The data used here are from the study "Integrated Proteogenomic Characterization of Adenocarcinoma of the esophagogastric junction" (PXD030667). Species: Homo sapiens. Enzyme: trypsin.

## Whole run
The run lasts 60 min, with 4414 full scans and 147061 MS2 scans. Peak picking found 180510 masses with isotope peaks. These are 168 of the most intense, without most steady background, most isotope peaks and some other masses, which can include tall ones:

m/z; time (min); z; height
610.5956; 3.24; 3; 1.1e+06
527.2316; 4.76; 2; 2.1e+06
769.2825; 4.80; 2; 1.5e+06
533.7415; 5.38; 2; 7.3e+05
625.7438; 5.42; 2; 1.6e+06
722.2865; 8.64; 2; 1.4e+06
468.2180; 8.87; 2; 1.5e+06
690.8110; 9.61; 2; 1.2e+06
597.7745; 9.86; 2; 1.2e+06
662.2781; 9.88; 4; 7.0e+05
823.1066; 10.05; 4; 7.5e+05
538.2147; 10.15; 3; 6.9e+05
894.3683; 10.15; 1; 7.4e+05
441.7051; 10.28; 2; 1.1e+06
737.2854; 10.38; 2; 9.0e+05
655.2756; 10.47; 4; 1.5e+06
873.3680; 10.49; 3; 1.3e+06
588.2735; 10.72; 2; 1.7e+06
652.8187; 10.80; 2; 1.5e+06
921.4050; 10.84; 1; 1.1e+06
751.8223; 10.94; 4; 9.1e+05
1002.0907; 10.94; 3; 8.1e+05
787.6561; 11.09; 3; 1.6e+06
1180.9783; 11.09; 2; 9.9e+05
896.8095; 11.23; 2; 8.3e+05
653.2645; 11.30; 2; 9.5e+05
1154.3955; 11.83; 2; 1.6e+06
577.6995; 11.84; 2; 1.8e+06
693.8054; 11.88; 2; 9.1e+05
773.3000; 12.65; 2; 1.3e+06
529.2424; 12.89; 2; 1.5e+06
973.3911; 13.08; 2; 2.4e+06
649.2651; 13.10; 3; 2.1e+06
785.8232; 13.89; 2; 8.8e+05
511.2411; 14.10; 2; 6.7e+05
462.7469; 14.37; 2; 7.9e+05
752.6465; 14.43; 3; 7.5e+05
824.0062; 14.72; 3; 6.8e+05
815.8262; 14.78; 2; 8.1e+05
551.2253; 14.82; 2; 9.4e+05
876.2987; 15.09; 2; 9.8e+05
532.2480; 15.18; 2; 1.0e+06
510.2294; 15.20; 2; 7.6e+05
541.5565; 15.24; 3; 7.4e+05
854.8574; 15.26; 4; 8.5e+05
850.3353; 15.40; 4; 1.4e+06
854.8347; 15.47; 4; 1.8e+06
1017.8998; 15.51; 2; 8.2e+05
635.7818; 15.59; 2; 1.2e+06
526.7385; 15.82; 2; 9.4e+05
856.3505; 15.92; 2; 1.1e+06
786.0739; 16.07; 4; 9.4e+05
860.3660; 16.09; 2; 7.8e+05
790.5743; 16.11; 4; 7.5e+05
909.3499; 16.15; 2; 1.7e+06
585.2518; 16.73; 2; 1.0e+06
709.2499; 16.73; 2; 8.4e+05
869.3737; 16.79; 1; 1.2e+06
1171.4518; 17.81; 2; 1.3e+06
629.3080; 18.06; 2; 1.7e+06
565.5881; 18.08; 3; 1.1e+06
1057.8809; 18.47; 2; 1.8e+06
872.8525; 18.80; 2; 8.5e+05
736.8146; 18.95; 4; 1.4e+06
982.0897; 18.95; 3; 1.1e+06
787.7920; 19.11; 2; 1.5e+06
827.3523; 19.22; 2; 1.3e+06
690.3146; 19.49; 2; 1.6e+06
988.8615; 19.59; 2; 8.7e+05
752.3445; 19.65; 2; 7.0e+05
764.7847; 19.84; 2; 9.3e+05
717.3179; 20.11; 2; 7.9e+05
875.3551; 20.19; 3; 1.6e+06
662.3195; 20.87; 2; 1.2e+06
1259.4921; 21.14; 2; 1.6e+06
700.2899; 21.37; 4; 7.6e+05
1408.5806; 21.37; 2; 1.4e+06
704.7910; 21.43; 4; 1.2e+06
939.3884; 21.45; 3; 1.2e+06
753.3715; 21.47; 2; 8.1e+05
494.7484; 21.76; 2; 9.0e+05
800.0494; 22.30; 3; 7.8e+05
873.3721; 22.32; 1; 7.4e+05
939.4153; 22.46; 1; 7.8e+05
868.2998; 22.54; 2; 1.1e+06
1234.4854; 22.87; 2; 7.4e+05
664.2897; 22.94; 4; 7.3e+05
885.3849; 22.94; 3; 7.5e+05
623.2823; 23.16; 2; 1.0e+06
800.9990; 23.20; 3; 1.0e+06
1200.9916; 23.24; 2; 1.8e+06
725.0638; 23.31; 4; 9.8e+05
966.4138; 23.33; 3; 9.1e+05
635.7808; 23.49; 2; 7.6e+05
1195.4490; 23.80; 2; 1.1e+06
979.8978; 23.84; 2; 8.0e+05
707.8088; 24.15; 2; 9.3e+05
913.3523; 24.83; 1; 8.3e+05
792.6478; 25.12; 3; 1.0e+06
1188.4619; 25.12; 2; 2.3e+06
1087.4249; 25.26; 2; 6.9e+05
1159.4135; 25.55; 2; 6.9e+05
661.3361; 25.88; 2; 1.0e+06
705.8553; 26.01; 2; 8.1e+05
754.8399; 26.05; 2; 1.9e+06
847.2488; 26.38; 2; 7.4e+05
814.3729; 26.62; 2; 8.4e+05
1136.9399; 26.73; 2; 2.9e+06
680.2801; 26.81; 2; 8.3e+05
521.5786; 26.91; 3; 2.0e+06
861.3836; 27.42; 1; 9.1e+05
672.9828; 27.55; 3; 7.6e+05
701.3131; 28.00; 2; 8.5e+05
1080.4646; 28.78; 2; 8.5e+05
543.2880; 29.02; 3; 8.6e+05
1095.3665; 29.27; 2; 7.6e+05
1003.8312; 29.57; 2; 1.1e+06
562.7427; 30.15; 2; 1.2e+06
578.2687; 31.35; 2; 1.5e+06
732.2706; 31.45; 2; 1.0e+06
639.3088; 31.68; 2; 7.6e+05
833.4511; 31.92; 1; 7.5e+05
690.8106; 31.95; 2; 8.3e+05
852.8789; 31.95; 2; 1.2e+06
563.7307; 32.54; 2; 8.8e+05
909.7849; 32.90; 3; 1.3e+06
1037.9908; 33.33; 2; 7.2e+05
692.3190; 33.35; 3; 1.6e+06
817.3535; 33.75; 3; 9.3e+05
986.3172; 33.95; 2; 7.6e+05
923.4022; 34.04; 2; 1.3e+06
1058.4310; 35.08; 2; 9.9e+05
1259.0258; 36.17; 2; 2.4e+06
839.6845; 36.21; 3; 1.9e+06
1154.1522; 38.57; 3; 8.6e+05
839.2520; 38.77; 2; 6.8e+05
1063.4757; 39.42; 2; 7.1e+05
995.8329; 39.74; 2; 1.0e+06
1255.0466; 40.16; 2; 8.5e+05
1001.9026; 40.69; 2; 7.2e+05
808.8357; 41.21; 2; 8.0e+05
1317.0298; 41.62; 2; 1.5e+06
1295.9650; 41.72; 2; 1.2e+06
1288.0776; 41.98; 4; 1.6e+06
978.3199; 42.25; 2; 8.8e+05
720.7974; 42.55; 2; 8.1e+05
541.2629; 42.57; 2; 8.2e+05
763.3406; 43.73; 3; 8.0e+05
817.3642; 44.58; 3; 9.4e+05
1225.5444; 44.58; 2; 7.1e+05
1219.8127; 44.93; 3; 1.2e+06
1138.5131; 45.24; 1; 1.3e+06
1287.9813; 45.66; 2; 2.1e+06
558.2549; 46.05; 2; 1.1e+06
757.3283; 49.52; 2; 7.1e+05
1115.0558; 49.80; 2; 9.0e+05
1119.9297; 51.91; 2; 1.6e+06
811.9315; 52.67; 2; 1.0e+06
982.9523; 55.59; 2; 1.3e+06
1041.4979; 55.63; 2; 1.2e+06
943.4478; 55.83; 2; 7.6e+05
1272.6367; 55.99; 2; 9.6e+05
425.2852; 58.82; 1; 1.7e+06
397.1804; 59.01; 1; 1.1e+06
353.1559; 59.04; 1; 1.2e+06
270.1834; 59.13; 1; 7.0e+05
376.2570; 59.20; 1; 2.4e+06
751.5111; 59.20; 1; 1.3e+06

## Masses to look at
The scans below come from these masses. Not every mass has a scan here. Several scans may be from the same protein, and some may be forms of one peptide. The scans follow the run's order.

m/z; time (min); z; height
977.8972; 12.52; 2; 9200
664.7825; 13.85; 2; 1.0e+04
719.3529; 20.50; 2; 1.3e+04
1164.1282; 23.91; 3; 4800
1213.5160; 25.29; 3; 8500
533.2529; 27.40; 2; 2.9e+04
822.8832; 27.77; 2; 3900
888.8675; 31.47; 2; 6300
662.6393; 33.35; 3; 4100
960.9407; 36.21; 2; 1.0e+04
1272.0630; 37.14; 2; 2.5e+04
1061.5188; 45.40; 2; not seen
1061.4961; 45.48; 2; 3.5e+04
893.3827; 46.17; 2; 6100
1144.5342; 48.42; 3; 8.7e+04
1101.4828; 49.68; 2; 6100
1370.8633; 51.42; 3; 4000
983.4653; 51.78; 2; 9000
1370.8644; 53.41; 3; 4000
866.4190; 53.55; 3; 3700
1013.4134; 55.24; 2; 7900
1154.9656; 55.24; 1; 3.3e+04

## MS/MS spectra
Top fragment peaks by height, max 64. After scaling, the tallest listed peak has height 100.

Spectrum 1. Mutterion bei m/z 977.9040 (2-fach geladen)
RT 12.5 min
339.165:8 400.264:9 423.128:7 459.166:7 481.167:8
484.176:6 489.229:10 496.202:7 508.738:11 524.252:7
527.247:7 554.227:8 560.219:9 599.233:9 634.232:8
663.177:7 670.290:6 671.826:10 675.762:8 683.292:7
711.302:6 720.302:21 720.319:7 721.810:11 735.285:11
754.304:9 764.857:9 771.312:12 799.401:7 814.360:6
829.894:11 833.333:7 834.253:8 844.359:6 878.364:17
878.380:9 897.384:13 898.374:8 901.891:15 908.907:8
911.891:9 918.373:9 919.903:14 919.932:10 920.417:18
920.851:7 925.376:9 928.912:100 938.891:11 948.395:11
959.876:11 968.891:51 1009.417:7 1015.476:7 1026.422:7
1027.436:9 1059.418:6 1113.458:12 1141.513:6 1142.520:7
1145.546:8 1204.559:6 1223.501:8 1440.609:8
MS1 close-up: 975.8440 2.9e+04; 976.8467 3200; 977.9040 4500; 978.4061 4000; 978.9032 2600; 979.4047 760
Candidate peptides:
* EAEEGPTGASESQDS[Phospho]PRK	85%
* something else	15%
Marked peaks:
y_3	400.26
b_4	459.17
y_13-H2O^2	711.30
y_13^2	720.32
b_8	771.31
y_7-H3PO4	799.40
y_7	897.38
prec-H3PO4^2	928.91
prec-H2O^2	968.89
y_8-NH3	1009.42
y_9-H3PO4	1015.48
y_8	1026.42
y_9	1113.46
y_11-H2O	1223.50

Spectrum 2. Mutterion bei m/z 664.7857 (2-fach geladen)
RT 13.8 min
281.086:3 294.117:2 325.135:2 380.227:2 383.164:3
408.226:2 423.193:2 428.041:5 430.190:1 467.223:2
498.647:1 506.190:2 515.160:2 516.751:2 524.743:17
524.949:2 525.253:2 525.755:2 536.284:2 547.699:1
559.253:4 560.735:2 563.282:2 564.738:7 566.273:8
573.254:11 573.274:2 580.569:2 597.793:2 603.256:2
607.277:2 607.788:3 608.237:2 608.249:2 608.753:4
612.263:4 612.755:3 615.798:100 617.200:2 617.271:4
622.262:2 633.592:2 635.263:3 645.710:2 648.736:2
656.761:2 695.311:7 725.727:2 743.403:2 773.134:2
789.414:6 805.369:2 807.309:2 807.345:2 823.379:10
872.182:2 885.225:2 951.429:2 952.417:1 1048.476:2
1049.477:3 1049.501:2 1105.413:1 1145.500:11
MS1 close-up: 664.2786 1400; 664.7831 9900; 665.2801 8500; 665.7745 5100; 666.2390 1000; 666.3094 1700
Candidate peptides:
* LS[Phospho]PQQESSASSK	99%
Marked peaks:
b_2	281.09
b_4-H3PO4	408.23
b_4	506.19
y_10^2	524.74
b_5-H3PO4	536.28
y_11-H3PO4^2	559.25
y_6	566.27
y_11^2	608.25
prec-H3PO4^2	615.80
y_7	695.31
y_8-H2O	805.37
y_8	823.38
y_9	951.43
y_10	1048.48

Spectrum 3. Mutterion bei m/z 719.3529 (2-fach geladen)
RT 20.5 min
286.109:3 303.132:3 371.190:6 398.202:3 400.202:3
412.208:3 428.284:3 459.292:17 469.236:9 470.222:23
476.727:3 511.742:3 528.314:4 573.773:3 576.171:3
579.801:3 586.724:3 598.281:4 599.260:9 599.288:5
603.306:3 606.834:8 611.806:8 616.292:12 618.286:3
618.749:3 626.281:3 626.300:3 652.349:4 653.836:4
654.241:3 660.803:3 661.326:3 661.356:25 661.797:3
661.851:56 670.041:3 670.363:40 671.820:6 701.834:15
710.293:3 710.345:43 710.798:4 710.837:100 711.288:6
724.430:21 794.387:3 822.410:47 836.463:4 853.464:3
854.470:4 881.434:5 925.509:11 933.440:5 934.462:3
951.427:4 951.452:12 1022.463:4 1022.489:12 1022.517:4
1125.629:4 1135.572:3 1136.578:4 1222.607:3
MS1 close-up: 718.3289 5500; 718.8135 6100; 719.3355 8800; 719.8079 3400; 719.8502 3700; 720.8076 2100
Candidate peptides:
* QSSLAEPVS[Phospho]PSKK	99%
Marked peaks:
b_3	303.13
b_4-H2O	398.20
y_4	459.29
b_5-H2O	469.24
b_5-NH3	470.22
y_5-H3PO4	528.31
b_6-H2O	598.28
b_6-NH3	599.26
y_11^2	611.81
b_6	616.29
prec-H3PO4^2	670.36
prec-H2O^2	710.35
prec-NH3^2	710.84
y_7-H3PO4	724.43
y_7	822.41
b_9-H3PO4	881.43
y_8-H2O	933.44
y_8	951.45
y_9	1022.49
y_10	1135.57
y_10+i	1136.58
y_11	1222.61

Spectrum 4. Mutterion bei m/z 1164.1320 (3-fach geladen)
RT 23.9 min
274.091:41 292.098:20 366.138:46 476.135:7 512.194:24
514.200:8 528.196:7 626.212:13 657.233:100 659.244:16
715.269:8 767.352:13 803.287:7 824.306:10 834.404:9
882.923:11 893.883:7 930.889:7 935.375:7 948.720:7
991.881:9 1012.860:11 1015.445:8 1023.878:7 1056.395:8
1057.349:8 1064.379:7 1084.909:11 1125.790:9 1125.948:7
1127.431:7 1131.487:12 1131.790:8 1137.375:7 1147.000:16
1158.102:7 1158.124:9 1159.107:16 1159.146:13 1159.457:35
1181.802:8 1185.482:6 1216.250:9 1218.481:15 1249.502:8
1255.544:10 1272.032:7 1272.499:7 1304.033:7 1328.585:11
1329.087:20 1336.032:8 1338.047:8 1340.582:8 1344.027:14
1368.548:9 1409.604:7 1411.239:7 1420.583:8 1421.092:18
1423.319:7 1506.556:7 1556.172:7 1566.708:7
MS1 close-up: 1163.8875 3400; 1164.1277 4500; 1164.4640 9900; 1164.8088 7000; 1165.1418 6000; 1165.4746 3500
Candidate peptides:
* IESDTEETQDTS[Phospho]VDHNETGNTGESSVEENEK	15%
* IES[Phospho]DTEETQDTSVDHNETGNTGESSVEENEK	15%
* IESDTEETQDTSVDHNETGNTGESS[Phospho]VEENEK	10%
* IESDTEETQDTSVDHNETGNTGES[Phospho]SVEENEK	5%
* something else	55%
The fragments leave the site open.
Marked peaks, assuming the first:
y_17^2	930.89
b_18^2	1056.40
b_19^2	1084.91
prec-H2O^3	1158.12
b_11	1249.50
y_24^2	1344.03

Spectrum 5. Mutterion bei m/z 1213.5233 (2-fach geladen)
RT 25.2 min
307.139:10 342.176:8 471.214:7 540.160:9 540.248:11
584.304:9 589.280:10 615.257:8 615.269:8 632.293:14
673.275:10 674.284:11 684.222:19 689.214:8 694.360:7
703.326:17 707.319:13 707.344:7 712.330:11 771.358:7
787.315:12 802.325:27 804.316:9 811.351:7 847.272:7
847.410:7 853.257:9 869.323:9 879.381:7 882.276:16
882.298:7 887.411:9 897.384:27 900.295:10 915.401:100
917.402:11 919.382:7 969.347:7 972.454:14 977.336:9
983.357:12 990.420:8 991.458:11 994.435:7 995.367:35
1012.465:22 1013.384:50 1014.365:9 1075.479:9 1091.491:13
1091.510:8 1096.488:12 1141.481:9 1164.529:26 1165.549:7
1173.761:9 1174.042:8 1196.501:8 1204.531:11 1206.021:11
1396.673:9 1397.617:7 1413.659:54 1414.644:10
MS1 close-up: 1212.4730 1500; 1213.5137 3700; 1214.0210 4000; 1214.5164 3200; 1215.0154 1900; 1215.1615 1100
Candidate peptides:
* GSKS[Phospho]EDSELPPQTASEAPSEGSR	65%
* GS[Phospho]KSEDSELPPQTASEAPSEGSR	35%
The fragments leave the site open.
Marked peaks, assuming the first:
b_4-H3PO4	342.18
b_5-H3PO4	471.21
y_6-NH3	615.27
y_6	632.29
b_7-H3PO4	673.28
b_6	684.22
y_7	703.33
y_14^2	707.34
b_8-H3PO4	802.33
b_8-H2O	882.30
b_8	900.30
b_9-H3PO4	915.40
y_10-H2O	972.45
b_9-H2O	995.37
b_10-H3PO4	1012.47
b_9	1013.38
y_11	1091.49
y_21^2	1141.48
prec-H3PO4^2	1164.53
prec-H2O^2	1204.53
y_14	1413.66

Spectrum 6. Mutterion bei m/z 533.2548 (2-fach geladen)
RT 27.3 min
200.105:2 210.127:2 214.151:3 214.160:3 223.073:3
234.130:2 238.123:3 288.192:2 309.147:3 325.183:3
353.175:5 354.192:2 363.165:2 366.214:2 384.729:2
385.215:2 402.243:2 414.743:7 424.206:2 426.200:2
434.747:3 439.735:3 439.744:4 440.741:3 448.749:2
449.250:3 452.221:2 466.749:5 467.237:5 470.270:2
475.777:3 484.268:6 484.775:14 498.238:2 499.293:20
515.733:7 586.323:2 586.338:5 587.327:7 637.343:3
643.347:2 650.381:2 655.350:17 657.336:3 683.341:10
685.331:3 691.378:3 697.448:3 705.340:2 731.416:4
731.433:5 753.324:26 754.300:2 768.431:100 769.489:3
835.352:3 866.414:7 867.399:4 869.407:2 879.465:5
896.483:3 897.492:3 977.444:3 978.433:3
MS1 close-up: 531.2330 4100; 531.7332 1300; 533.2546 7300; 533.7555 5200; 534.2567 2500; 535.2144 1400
Candidate peptides:
* AQIS[Phospho]SPNLR	85%
* AQISS[Phospho]PNLR	15%
The fragments leave the site open.
Marked peaks, assuming the first:
b_2	200.11
internal-PNL	325.18
y_7-H3PO4^2	384.73
y_3-NH3	385.22
y_3	402.24
y_8-H3PO4^2	448.75
prec-H3PO4^2	484.27
y_4	499.29
y_5	586.34
y_6-H3PO4	655.35
y_6	753.32
y_7-H3PO4	768.43
y_7	866.41
y_8-H3PO4	896.48
y_8-H3PO4+i	897.49
y_8-NH3	977.44

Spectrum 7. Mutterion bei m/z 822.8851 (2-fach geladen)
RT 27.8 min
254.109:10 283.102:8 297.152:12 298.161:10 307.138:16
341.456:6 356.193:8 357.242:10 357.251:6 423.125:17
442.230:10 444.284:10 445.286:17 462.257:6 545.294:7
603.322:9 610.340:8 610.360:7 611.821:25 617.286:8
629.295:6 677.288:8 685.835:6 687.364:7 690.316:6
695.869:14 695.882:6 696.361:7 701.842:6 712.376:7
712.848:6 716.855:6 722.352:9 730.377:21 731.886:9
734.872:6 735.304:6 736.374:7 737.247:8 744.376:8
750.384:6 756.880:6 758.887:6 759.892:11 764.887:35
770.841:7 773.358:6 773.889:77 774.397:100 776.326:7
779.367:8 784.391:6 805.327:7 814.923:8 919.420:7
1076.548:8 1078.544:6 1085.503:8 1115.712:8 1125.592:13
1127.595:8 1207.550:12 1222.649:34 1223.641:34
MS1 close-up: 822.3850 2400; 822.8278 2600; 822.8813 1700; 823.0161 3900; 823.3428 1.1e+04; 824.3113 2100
Candidate peptides:
* SS[Phospho]PAPSENTHISPLK	95%
Marked peaks:
b_3-H3PO4	254.11
y_3	357.25
b_4	423.13
y_4	444.28
y_11-NH3^2	603.32
y_11^2	611.82
y_13-NH3^2	687.36
y_13^2	695.87
y_14-H3PO4^2	730.38
y_14-NH3^2	770.84
prec-H3PO4^2	773.89
prec-H3PO4^2+i	774.40
y_14^2	779.37
y_10	1125.59
y_11	1222.65

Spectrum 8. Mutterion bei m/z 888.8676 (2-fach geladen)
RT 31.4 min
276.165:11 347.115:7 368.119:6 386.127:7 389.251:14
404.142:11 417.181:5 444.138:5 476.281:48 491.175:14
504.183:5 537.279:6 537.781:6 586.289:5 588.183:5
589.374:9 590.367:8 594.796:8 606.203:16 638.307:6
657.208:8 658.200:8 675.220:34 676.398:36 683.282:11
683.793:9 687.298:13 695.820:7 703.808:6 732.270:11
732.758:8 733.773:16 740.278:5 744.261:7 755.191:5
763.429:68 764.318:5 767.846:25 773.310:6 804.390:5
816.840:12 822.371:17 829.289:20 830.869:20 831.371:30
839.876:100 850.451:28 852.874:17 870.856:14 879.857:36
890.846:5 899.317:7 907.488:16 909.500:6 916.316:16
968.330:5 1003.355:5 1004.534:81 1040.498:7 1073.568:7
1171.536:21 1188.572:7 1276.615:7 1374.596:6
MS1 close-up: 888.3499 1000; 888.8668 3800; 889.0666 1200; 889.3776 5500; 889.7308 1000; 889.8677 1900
Candidate peptides:
* GSSGDSDS[Phospho]PGSSSLSLTR	99%
Marked peaks:
y_2	276.17
b_5-H2O	386.13
y_3	389.25
b_5	404.14
y_4	476.28
b_6	491.18
y_11-H3PO4^2	537.28
y_11-H3PO4^2+i	537.78
b_7-H2O	588.18
y_5	589.37
y_12-H3PO4^2	594.80
b_7	606.20
y_13-H3PO4^2	638.31
b_8-H3PO4	675.22
y_6	676.40
y_13^2	687.30
y_14-H3PO4^2	695.82
b_8-H2O	755.19
y_7	763.43
y_15-H2O^2	764.32
y_16-H3PO4^2	767.85
y_16^2	816.84
b_10-H3PO4	829.29
prec-H3PO4^2	839.88
y_8	850.45
prec-H2O^2	879.86
y_9	907.49
b_11-H3PO4	916.32
b_12-H3PO4	1003.36
y_10	1004.53
y_11-H3PO4	1073.57
y_11	1171.54
y_12-H3PO4	1188.57

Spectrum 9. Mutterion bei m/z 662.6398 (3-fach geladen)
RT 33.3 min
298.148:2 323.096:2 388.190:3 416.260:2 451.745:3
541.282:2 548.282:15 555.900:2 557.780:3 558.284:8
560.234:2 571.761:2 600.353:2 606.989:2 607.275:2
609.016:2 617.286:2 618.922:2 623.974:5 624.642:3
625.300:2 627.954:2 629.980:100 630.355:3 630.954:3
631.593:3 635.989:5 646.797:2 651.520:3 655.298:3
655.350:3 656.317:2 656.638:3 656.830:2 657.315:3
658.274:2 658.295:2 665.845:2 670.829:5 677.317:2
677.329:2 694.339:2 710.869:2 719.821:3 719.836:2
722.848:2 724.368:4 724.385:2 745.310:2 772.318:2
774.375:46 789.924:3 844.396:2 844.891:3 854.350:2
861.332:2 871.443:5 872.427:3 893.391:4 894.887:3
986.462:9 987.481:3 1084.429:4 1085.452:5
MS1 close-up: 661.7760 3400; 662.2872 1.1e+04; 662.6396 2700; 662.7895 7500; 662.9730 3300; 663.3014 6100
Candidate peptides:
* SLSRPNS[Phospho]FDKPEPFER	98%
Marked peaks:
y_7^2	451.75
y_4	548.28
b_10-H3PO4^2	557.78
prec-H3PO4^3	629.98
b_11^2	655.30
b_6	655.35
prec-H2O^3	656.64
b_12-H3PO4^2	670.83
y_5	677.33
b_12^2	719.82
y_12-H3PO4^2	722.85
b_7-H3PO4	724.37
y_6	774.38
b_8-H3PO4	871.44
y_14^2	893.39
b_9-H3PO4	986.46
b_9	1084.43

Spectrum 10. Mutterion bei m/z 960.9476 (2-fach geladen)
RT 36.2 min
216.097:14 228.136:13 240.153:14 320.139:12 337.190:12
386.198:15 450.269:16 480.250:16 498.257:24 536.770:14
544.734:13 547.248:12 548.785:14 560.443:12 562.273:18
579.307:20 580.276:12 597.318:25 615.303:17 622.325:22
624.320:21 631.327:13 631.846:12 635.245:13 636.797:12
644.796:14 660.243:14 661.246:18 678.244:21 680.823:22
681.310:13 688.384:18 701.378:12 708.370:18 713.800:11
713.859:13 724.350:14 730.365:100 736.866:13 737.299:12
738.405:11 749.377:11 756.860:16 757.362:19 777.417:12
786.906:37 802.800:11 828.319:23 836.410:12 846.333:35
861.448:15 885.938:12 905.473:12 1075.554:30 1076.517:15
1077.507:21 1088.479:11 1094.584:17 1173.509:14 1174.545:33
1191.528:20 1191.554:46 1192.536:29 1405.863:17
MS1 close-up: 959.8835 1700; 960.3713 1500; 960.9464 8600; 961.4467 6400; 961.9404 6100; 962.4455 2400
Candidate peptides:
* SAVQKPPS[Phospho]TGSAPAIESVD	65%
* SAVQKPPST[Phospho]GSAPAIESVD	15%
* SAVQKPPSTGS[Phospho]APAIESVD	10%
The fragments leave the site open.
Marked peaks, assuming the first:
internal-GSA	216.10
y_3	320.14
b_4	386.20
y_5	562.27
internal-PAIESV	597.32
y_6-H2O	615.30
b_14-H3PO4^2	631.33
b_13^2	644.80
y_7	730.37
b_15^2	736.87
b_8-H3PO4	777.42
b_12-H2O	1173.51
b_12	1191.53
b_12+i	1192.54

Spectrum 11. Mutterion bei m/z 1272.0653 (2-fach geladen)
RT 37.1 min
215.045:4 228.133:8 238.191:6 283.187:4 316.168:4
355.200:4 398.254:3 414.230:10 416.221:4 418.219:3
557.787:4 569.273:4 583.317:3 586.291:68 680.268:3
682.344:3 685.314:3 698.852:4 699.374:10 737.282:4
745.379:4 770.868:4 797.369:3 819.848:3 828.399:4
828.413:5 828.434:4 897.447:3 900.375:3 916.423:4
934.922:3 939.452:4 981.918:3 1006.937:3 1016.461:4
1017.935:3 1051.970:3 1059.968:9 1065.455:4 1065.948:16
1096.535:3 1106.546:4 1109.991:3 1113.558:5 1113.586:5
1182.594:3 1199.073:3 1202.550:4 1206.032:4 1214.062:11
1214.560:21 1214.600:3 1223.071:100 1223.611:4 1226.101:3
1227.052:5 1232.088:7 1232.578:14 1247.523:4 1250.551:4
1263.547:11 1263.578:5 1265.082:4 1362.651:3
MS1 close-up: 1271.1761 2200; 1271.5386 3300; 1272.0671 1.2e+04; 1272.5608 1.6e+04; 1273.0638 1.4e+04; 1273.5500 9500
Candidate peptides:
* NLVSPAYC[Carbamidomethyl]TQES[Phospho]REEIPGGEAR	75%
* NLVSPAYC[Carbamidomethyl]T[Phospho]QESREEIPGGEAR	15%
The fragments leave the site open.
Marked peaks, assuming the first:
b_2	228.13
b_4	414.23
y_6-NH3	569.27
y_6	586.29
y_7-NH3	682.34
y_7	699.37
b_7	745.38
y_14-H3PO4^2	770.87
y_14^2	819.85
y_8	828.41
y_9-H2O	939.45
y_18-H3PO4^2	1016.46
y_19-H3PO4^2	1059.97
y_18^2	1065.46
y_10-NH3	1096.54
y_10	1113.56
y_11-H3PO4	1182.59
y_21-H2O^2	1206.03
prec-H3PO4^2	1223.07
prec-NH3^2	1263.55
b_11	1263.58

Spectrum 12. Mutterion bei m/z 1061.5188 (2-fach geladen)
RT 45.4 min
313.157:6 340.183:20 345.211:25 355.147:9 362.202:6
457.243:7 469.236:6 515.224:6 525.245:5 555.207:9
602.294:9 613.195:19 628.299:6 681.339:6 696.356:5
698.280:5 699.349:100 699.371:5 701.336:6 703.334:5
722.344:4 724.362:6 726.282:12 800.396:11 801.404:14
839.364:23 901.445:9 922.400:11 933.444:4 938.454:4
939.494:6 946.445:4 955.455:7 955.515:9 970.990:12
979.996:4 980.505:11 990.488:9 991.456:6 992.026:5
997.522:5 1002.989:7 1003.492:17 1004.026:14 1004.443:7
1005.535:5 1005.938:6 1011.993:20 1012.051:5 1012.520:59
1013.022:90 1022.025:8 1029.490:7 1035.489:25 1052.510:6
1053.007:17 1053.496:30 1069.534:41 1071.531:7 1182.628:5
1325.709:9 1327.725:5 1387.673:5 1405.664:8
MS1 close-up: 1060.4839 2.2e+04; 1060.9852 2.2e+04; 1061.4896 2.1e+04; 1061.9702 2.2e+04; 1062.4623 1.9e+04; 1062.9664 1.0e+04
Candidate peptides:
* RSS[Phospho]SDLITLPATTPPC[Carbamidomethyl]PTK	45%
* RS[Phospho]SSDLITLPATTPPC[Carbamidomethyl]PTK	30%
* RSSS[Phospho]DLITLPATTPPC[Carbamidomethyl]PTK	25%
The fragments leave the site open.
Marked peaks, assuming the first:
y_3	345.21
b_5-H3PO4	515.22
y_5	602.29
b_5	613.20
b_6-H3PO4	628.30
y_6-H2O	681.34
y_6	699.35
b_13-H2O^2	703.33
b_6	726.28
y_7	800.40
b_7	839.36
y_8	901.45
b_8-H2O	922.40
y_9-NH3	955.46
b_9-H3PO4	955.52
prec-H3PO4^2	1012.52
prec-H3PO4^2+i	1013.02
b_9-H2O	1035.49
prec-H2O^2	1052.51
prec-NH3^2	1053.01
b_9	1053.50
y_10	1069.53
y_11	1182.63
b_13-H3PO4	1325.71
b_13-H2O	1405.66

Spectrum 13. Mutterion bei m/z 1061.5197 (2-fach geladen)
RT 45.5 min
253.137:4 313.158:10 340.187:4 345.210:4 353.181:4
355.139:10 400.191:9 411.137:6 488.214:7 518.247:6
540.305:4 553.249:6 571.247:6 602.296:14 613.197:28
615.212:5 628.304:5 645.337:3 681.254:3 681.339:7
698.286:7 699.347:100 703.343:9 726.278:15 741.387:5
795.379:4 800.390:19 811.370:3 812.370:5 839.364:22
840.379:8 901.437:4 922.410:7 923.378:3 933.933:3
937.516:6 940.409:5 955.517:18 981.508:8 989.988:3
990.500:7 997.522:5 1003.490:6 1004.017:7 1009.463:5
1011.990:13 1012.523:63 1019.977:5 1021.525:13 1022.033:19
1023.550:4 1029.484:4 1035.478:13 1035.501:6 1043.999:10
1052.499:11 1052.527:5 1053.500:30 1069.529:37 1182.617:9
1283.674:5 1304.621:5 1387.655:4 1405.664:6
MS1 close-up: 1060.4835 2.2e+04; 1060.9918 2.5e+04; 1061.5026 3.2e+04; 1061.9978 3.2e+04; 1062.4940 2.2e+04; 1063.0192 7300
Candidate peptides:
* RSS[Phospho]SDLITLPATTPPC[Carbamidomethyl]PTK	55%
* RS[Phospho]SSDLITLPATTPPC[Carbamidomethyl]PTK	30%
* RSSS[Phospho]DLITLPATTPPC[Carbamidomethyl]PTK	10%
The fragments leave the site open.
Marked peaks, assuming the first:
b_3-H3PO4	313.16
y_3	345.21
internal-PPC[Carbamidomethyl]	355.14
b_4-H3PO4	400.19
b_3	411.14
y_4-NH3	488.21
b_9-H2O^2	518.25
y_5	602.30
b_5	613.20
b_6-H3PO4	628.30
y_6-H2O	681.34
a_6	698.29
y_6	699.35
b_13-H2O^2	703.34
b_6	726.28
b_7-H3PO4	741.39
y_7	800.39
a_7	811.37
b_7	839.36
y_8	901.44
b_8-H2O	922.41
b_8-NH3	923.38
b_8	940.41
b_9-H3PO4	955.52
prec-H3PO4^2	1012.52
b_9-H2O	1035.48
prec-H2O^2	1052.50
b_9	1053.50
y_10	1069.53
y_11	1182.62
y_12	1283.67
b_12-H2O	1304.62
b_13-H2O	1405.66

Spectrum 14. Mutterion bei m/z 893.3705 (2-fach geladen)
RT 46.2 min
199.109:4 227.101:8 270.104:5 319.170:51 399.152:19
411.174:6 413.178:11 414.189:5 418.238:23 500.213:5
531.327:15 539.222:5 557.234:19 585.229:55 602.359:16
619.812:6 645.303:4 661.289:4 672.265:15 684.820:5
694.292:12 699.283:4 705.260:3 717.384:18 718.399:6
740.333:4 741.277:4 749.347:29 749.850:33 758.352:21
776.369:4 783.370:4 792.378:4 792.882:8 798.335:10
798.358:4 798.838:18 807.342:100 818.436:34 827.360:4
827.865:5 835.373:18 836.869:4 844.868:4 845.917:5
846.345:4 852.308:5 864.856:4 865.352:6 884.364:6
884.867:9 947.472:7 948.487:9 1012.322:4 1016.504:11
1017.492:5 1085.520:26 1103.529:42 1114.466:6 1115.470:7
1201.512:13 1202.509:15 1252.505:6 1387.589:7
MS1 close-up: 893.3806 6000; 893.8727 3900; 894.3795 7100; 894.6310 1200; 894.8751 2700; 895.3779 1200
Candidate peptides:
* GDPEWSS[Phospho]ETDALVGSR	98%
Marked peaks:
internal-PE-CO	199.11
internal-PE	227.10
b_3	270.10
y_3	319.17
b_4	399.15
internal-PEW	413.18
y_4	418.24
internal-PEWS	500.21
y_5	531.33
a_5	557.23
b_5	585.23
y_6	602.36
y_12-H3PO4^2	645.30
b_6	672.27
y_12^2	694.29
y_7	717.38
b_7-H3PO4	741.28
y_14-H3PO4^2	758.35
y_14-H2O^2	798.34
y_14-NH3^2	798.84
y_14^2	807.34
y_8	818.44
y_15^2	864.86
y_15^2+i	865.35
prec-H2O^2	884.36
prec-NH3^2	884.87
y_9	947.47
y_10-H3PO4	1016.50
y_11-H3PO4	1103.53
y_10	1114.47
y_10+i	1115.47
y_11	1201.51
y_11+i	1202.51
y_12	1387.59

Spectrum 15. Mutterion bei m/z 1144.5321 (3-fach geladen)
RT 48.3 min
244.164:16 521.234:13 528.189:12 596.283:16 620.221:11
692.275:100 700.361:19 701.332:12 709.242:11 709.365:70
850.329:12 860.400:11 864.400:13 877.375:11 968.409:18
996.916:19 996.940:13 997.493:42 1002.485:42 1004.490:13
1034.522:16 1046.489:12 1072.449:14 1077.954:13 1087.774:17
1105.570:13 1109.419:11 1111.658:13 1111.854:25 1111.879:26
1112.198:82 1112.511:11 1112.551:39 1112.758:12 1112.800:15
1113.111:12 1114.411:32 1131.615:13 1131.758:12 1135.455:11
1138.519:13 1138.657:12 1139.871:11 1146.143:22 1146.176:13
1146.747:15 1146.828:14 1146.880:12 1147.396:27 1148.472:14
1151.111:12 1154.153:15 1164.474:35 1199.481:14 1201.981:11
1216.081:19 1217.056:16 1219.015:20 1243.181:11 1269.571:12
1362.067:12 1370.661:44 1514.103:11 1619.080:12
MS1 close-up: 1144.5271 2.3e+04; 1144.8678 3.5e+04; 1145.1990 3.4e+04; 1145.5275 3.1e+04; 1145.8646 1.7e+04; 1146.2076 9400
Candidate peptides:
* HLDMVLPEVASSC[Carbamidomethyl]GPSTSPSNTS[Phospho]PEAGPSSQPK	70%
* HLDMVLPEVASSC[Carbamidomethyl]GPSTS[Phospho]PSNTSPEAGPSSQPK	10%
* something else	20%
The fragments leave the site open.
Marked peaks, assuming the first:
y_2	244.16
b_5	596.28
y_7	700.36
b_6	709.37
y_19^2	968.41
y_20^2	996.94
y_10	997.49
b_9	1034.52
b_10	1105.57
prec-H3PO4^3	1111.85
prec-H2O^3	1138.52
y_11	1164.47
y_24^2	1199.48
y_27^2	1362.07

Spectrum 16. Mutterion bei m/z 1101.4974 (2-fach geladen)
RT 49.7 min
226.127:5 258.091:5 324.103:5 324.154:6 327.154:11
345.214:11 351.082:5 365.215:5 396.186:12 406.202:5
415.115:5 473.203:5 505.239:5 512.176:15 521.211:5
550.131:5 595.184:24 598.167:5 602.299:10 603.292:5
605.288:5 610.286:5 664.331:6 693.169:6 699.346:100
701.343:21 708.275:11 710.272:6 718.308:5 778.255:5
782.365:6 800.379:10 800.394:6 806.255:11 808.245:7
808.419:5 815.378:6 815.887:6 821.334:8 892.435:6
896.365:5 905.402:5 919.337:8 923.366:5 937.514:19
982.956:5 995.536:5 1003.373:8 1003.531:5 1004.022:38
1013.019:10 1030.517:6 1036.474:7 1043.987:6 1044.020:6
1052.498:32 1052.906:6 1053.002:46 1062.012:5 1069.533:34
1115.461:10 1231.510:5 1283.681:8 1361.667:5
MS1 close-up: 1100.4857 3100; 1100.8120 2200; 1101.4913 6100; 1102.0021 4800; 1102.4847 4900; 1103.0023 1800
Candidate peptides:
* RS[Phospho]S[Phospho]SDLITLPATTPPC[Carbamidomethyl]PTK	45%
* RS[Phospho]SS[Phospho]DLITLPATTPPC[Carbamidomethyl]PTK	40%
* RSS[Phospho]S[Phospho]DLITLPATTPPC[Carbamidomethyl]PTK	15%
The fragments leave the site open.
Marked peaks, assuming the first:
b_2-H3PO4	226.13
internal-PC[Carbamidomethyl]	258.09
b_2	324.10
y_3	345.21
y_4	505.24
b_5-H3PO4	595.18
y_5	602.30
b_5	693.17
y_6	699.35
b_6-H3PO4	708.28
a_6	778.26
y_7	800.39
b_6	806.26
b_7	919.34
prec-H3PO4^2	1052.50
prec-H3PO4^2+i	1053.00
y_10	1069.53
b_9-H2O	1115.46
y_12	1283.68

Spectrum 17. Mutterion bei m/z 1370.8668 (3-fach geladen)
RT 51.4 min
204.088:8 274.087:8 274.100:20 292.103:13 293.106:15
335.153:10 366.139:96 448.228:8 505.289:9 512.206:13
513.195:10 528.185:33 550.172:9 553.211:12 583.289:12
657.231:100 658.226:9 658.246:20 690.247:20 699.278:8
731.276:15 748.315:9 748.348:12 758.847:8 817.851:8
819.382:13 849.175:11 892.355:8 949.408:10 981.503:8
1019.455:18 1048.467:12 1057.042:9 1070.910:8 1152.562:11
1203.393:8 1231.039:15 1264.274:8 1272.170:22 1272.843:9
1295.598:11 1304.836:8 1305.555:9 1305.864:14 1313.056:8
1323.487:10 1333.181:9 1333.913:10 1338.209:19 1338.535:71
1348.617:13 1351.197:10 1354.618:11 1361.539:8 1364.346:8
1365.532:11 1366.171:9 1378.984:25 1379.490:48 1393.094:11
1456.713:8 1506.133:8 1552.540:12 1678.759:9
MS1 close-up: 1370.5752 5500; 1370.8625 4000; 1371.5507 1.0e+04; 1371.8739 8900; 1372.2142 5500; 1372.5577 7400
Candidate peptides:
* EAPERPSLEDTEPS[Phospho]DS[Phospho]GDEMM[Oxidation]DPASLEAEADQGLC[Carbamidomethyl]R	35%
* EAPERPSLEDTEPS[Phospho]DS[Phospho]GDEM[Oxidation]MDPASLEAEADQGLC[Carbamidomethyl]R	30%
* EAPERPS[Phospho]LEDTEPS[Phospho]DSGDEMM[Oxidation]DPASLEAEADQGLC[Carbamidomethyl]R	5%
* EAPERPS[Phospho]LEDTEPSDS[Phospho]GDEMM[Oxidation]DPASLEAEADQGLC[Carbamidomethyl]R	5%
* something else	25%
The fragments leave the site open.
Marked peaks, assuming the first:
y_2	335.15
y_3	448.23
b_5	583.29
y_6	748.35
y_14^2	758.85
y_7	819.38
y_9	1019.46
prec-H3PO4^3	1338.21
prec-H3PO4^3+i	1338.54
y_12	1348.62
b_12	1354.62
y_24^2	1378.98
y_24^2+i	1379.49

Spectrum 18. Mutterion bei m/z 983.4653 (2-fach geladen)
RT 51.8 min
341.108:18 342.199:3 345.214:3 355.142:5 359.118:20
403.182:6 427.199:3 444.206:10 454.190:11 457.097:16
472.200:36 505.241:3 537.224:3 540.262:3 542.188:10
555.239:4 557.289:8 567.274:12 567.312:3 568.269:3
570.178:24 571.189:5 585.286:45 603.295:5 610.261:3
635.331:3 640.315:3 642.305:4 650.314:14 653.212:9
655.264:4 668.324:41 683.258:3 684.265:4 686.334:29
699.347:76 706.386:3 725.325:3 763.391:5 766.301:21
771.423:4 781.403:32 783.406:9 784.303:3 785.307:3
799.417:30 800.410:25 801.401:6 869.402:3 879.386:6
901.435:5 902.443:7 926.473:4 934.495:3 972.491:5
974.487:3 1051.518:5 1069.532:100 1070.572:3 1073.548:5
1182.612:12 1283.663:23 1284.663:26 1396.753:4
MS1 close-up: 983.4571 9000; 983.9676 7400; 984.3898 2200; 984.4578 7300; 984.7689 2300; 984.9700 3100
Candidate peptides:
* S[Phospho]SSDLITLPATTPPC[Carbamidomethyl]PTK	45%
* SS[Phospho]SDLITLPATTPPC[Carbamidomethyl]PTK	35%
* SSS[Phospho]DLITLPATTPPC[Carbamidomethyl]PTK	20%
The fragments leave the site open.
Marked peaks, assuming the first:
internal-DLI	342.20
y_3	345.21
internal-PPC[Carbamidomethyl]	355.14
b_4-H3PO4	359.12
internal-SSDL	403.18
b_4	457.10
b_5-H3PO4	472.20
y_4	505.24
a_5	542.19
b_5	570.18
b_6-H3PO4	585.29
a_6	655.26
b_6	683.26
b_7-H3PO4	686.33
y_6	699.35
b_7-H2O	766.30
b_7	784.30
b_8-H3PO4	799.42
y_7	800.41
b_8-H2O	879.39
y_8	901.44
y_9	972.49
y_10-H2O	1051.52
y_10	1069.53
y_11	1182.61
y_12	1283.66
y_12+i	1284.66
y_13	1396.75

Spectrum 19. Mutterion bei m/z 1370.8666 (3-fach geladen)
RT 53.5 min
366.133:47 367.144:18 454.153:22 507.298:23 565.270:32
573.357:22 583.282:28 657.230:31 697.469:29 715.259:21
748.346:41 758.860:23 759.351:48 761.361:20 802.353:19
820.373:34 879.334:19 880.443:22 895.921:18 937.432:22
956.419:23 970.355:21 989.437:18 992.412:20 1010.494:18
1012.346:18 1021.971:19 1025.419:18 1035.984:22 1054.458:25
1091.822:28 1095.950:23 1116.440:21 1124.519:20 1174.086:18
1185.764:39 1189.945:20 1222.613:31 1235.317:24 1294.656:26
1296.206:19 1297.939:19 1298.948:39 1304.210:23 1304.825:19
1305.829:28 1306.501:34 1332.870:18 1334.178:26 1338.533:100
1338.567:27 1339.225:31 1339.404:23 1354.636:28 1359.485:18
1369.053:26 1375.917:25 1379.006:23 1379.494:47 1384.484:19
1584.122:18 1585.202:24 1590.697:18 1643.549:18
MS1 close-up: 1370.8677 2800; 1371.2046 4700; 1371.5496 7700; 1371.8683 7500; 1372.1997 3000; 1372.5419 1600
Candidate peptides:
* EAPERPSLEDTEPS[Phospho]DS[Phospho]GDEMM[Oxidation]DPASLEAEADQGLC[Carbamidomethyl]R	25%
* EAPERPSLEDTEPS[Phospho]DS[Phospho]GDEM[Oxidation]MDPASLEAEADQGLC[Carbamidomethyl]R	20%
* EAPERPSLEDTEPS[Phospho]DSGDEM[Oxidation]MDPAS[Phospho]LEAEADQGLC[Carbamidomethyl]R	5%
* EAPERPSLEDTEPSDS[Phospho]GDEM[Oxidation]MDPAS[Phospho]LEAEADQGLC[Carbamidomethyl]R	5%
* something else	45%
The fragments leave the site open.
Marked peaks, assuming the first:
b_5-H2O	565.27
b_5	583.28
y_6	748.35
y_14^2	758.86
y_7-NH3	802.35
b_8	880.44
b_17-H2O^2	970.36
b_10	1124.52
b_22^2	1297.94
b_12	1354.64
y_24^2	1379.01

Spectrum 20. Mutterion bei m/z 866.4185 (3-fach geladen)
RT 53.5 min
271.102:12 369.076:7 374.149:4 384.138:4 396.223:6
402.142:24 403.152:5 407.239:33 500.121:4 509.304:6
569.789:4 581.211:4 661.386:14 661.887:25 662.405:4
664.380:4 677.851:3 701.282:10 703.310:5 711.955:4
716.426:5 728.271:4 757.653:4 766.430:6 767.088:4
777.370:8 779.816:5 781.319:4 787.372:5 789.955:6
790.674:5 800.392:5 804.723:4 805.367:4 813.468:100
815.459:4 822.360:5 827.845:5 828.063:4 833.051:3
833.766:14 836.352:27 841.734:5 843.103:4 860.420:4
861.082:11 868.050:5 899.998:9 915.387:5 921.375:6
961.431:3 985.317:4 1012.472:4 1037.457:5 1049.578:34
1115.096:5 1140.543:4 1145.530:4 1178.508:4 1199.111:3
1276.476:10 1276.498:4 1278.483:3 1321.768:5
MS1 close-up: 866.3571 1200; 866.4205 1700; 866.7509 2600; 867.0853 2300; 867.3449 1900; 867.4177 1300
Candidate peptides:
* S[Phospho]NSMPTTGYSAVPANIIPPPHPLR	75%
* SNS[Phospho]MPTTGYSAVPANIIPPPHPLR	10%
The fragments leave the site open.
Marked peaks, assuming the first:
b_3-H3PO4	271.10
b_3	369.08
internal-PANI	396.22
b_4-H3PO4	402.14
y_7^2	407.24
b_4	500.12
internal-PANII	509.30
y_12^2	661.39
b_7-H3PO4	701.28
y_6	716.43
y_15^2	789.96
y_7	813.47
prec-H3PO4^3	833.77
prec-H2O^3	860.42
y_17^2	900.00
b_9-H3PO4	921.38
y_20^2	1049.58
y_21^2	1115.10
b_12-H3PO4	1178.51
b_12	1276.50
y_12	1321.77

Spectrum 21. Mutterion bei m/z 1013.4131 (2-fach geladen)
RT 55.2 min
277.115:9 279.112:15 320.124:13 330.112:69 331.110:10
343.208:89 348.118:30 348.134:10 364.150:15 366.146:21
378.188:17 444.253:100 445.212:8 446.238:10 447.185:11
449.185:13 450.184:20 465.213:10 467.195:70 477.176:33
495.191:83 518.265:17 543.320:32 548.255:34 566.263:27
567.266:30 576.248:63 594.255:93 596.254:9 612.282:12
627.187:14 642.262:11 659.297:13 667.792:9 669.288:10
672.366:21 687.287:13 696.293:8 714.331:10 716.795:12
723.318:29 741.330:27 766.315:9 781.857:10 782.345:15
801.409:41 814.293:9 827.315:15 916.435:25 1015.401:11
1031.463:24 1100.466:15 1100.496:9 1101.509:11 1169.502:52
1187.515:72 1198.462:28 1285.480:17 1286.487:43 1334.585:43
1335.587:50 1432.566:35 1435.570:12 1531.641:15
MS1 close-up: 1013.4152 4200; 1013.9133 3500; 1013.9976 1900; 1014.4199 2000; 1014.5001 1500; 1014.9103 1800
Candidate peptides:
* ESMFVFSS[Phospho]DDEEVTPAR	98%
Marked peaks:
a_3	320.12
b_3-H2O	330.11
y_3	343.21
b_3	348.12
internal-SMF-H2O	348.13
internal-SMF	366.15
y_4	444.25
internal-SMFV	465.21
a_4	467.20
b_4-H2O	477.18
b_4	495.19
y_5	543.32
a_5	566.26
b_5-H2O	576.25
b_5	594.26
y_12-H3PO4^2	667.79
y_6	672.37
y_12^2	716.80
b_6-H2O	723.32
b_6	741.33
y_13^2	766.32
y_7	801.41
y_8	916.44
y_9	1031.46
y_10-H3PO4	1100.50
y_11-H3PO4	1187.52
y_10	1198.46
y_11	1285.48
y_12-H3PO4	1334.59
y_12-H3PO4+i	1335.59
y_12	1432.57
y_13	1531.64

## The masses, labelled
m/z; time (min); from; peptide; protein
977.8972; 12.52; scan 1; EAEEGPTGASESQDS[Phospho]PRK; SH3PXD2A
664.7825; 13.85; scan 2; LS[Phospho]PQQESSASSK; HIVEP1
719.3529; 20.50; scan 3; QSSLAEPVS[Phospho]PSKK; AKAP10
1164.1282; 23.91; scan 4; IESDTEETQDTS[Phospho]VDHNETGNTGESSVEENEK (only a guess); ATAD2, if the peptide is right
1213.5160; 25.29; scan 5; GSKS[Phospho]EDSELPPQTASEAPSEGSR (site uncertain); SH3PXD2A
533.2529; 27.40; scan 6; AQIS[Phospho]SPNLR (site uncertain); SH3PXD2A
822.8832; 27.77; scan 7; SS[Phospho]PAPSENTHISPLK; HIVEP1
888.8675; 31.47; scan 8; GSSGDSDS[Phospho]PGSSSLSLTR; SH3PXD2A
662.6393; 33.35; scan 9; SLSRPNS[Phospho]FDKPEPFER; HIVEP1
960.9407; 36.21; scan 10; SAVQKPPS[Phospho]TGSAPAIESVD (site uncertain); TXLNG
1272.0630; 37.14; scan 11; NLVSPAYC[Carbamidomethyl]TQES[Phospho]REEIPGGEAR (site uncertain); TXLNG
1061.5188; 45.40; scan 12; RSS[Phospho]SDLITLPATTPPC[Carbamidomethyl]PTK (site uncertain); SH3PXD2A
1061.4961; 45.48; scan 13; RSS[Phospho]SDLITLPATTPPC[Carbamidomethyl]PTK (site uncertain); SH3PXD2A
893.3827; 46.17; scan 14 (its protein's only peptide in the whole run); GDPEWSS[Phospho]ETDALVGSR; TMEM179B (rests on one peptide)
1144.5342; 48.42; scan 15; HLDMVLPEVASSC[Carbamidomethyl]GPSTSPSNTS[Phospho]PEAGPSSQPK (uncertain); IP6K1, if the peptide is right
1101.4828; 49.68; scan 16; RS[Phospho]S[Phospho]SDLITLPATTPPC[Carbamidomethyl]PTK (site uncertain); SH3PXD2A
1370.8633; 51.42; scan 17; EAPERPSLEDTEPS[Phospho]DS[Phospho]GDEMM[Oxidation]DPASLEAEADQGLC[Carbamidomethyl]R (only a guess); NSMCE4A, if the peptide is right
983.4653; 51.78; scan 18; S[Phospho]SSDLITLPATTPPC[Carbamidomethyl]PTK (site uncertain); SH3PXD2A
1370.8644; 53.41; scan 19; EAPERPSLEDTEPS[Phospho]DS[Phospho]GDEMM[Oxidation]DPASLEAEADQGLC[Carbamidomethyl]R (only a guess); NSMCE4A, if the peptide is right
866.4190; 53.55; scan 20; S[Phospho]NSMPTTGYSAVPANIIPPPHPLR (site uncertain); HIVEP1
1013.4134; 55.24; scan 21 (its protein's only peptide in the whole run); ESMFVFSS[Phospho]DDEEVTPAR; SESN1 (rests on one peptide)
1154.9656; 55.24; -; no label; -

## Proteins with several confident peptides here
- Scans 1, 5, 6, 8, 12, 13, 16 and 18: 6 peptides of SH3 and PX domain-containing protein 2A (SH3PXD2A, Q5TCZ1). These scans cover residues 417-425, 533-550, 637-654 and 794-835 of its 1133 residues.
- Scans 2, 7, 9 and 20: 4 peptides of Zinc finger protein 40 (HIVEP1, P15822). These scans cover residues 839-862, 1141-1156, 1734-1745 and 1873-1887 of its 2718 residues.
- Scans 10 and 11: 2 peptides of Gamma-taxilin (TXLNG, Q9NUQ3). These scans cover residues 94-115 and 510-528 of its 528 residues.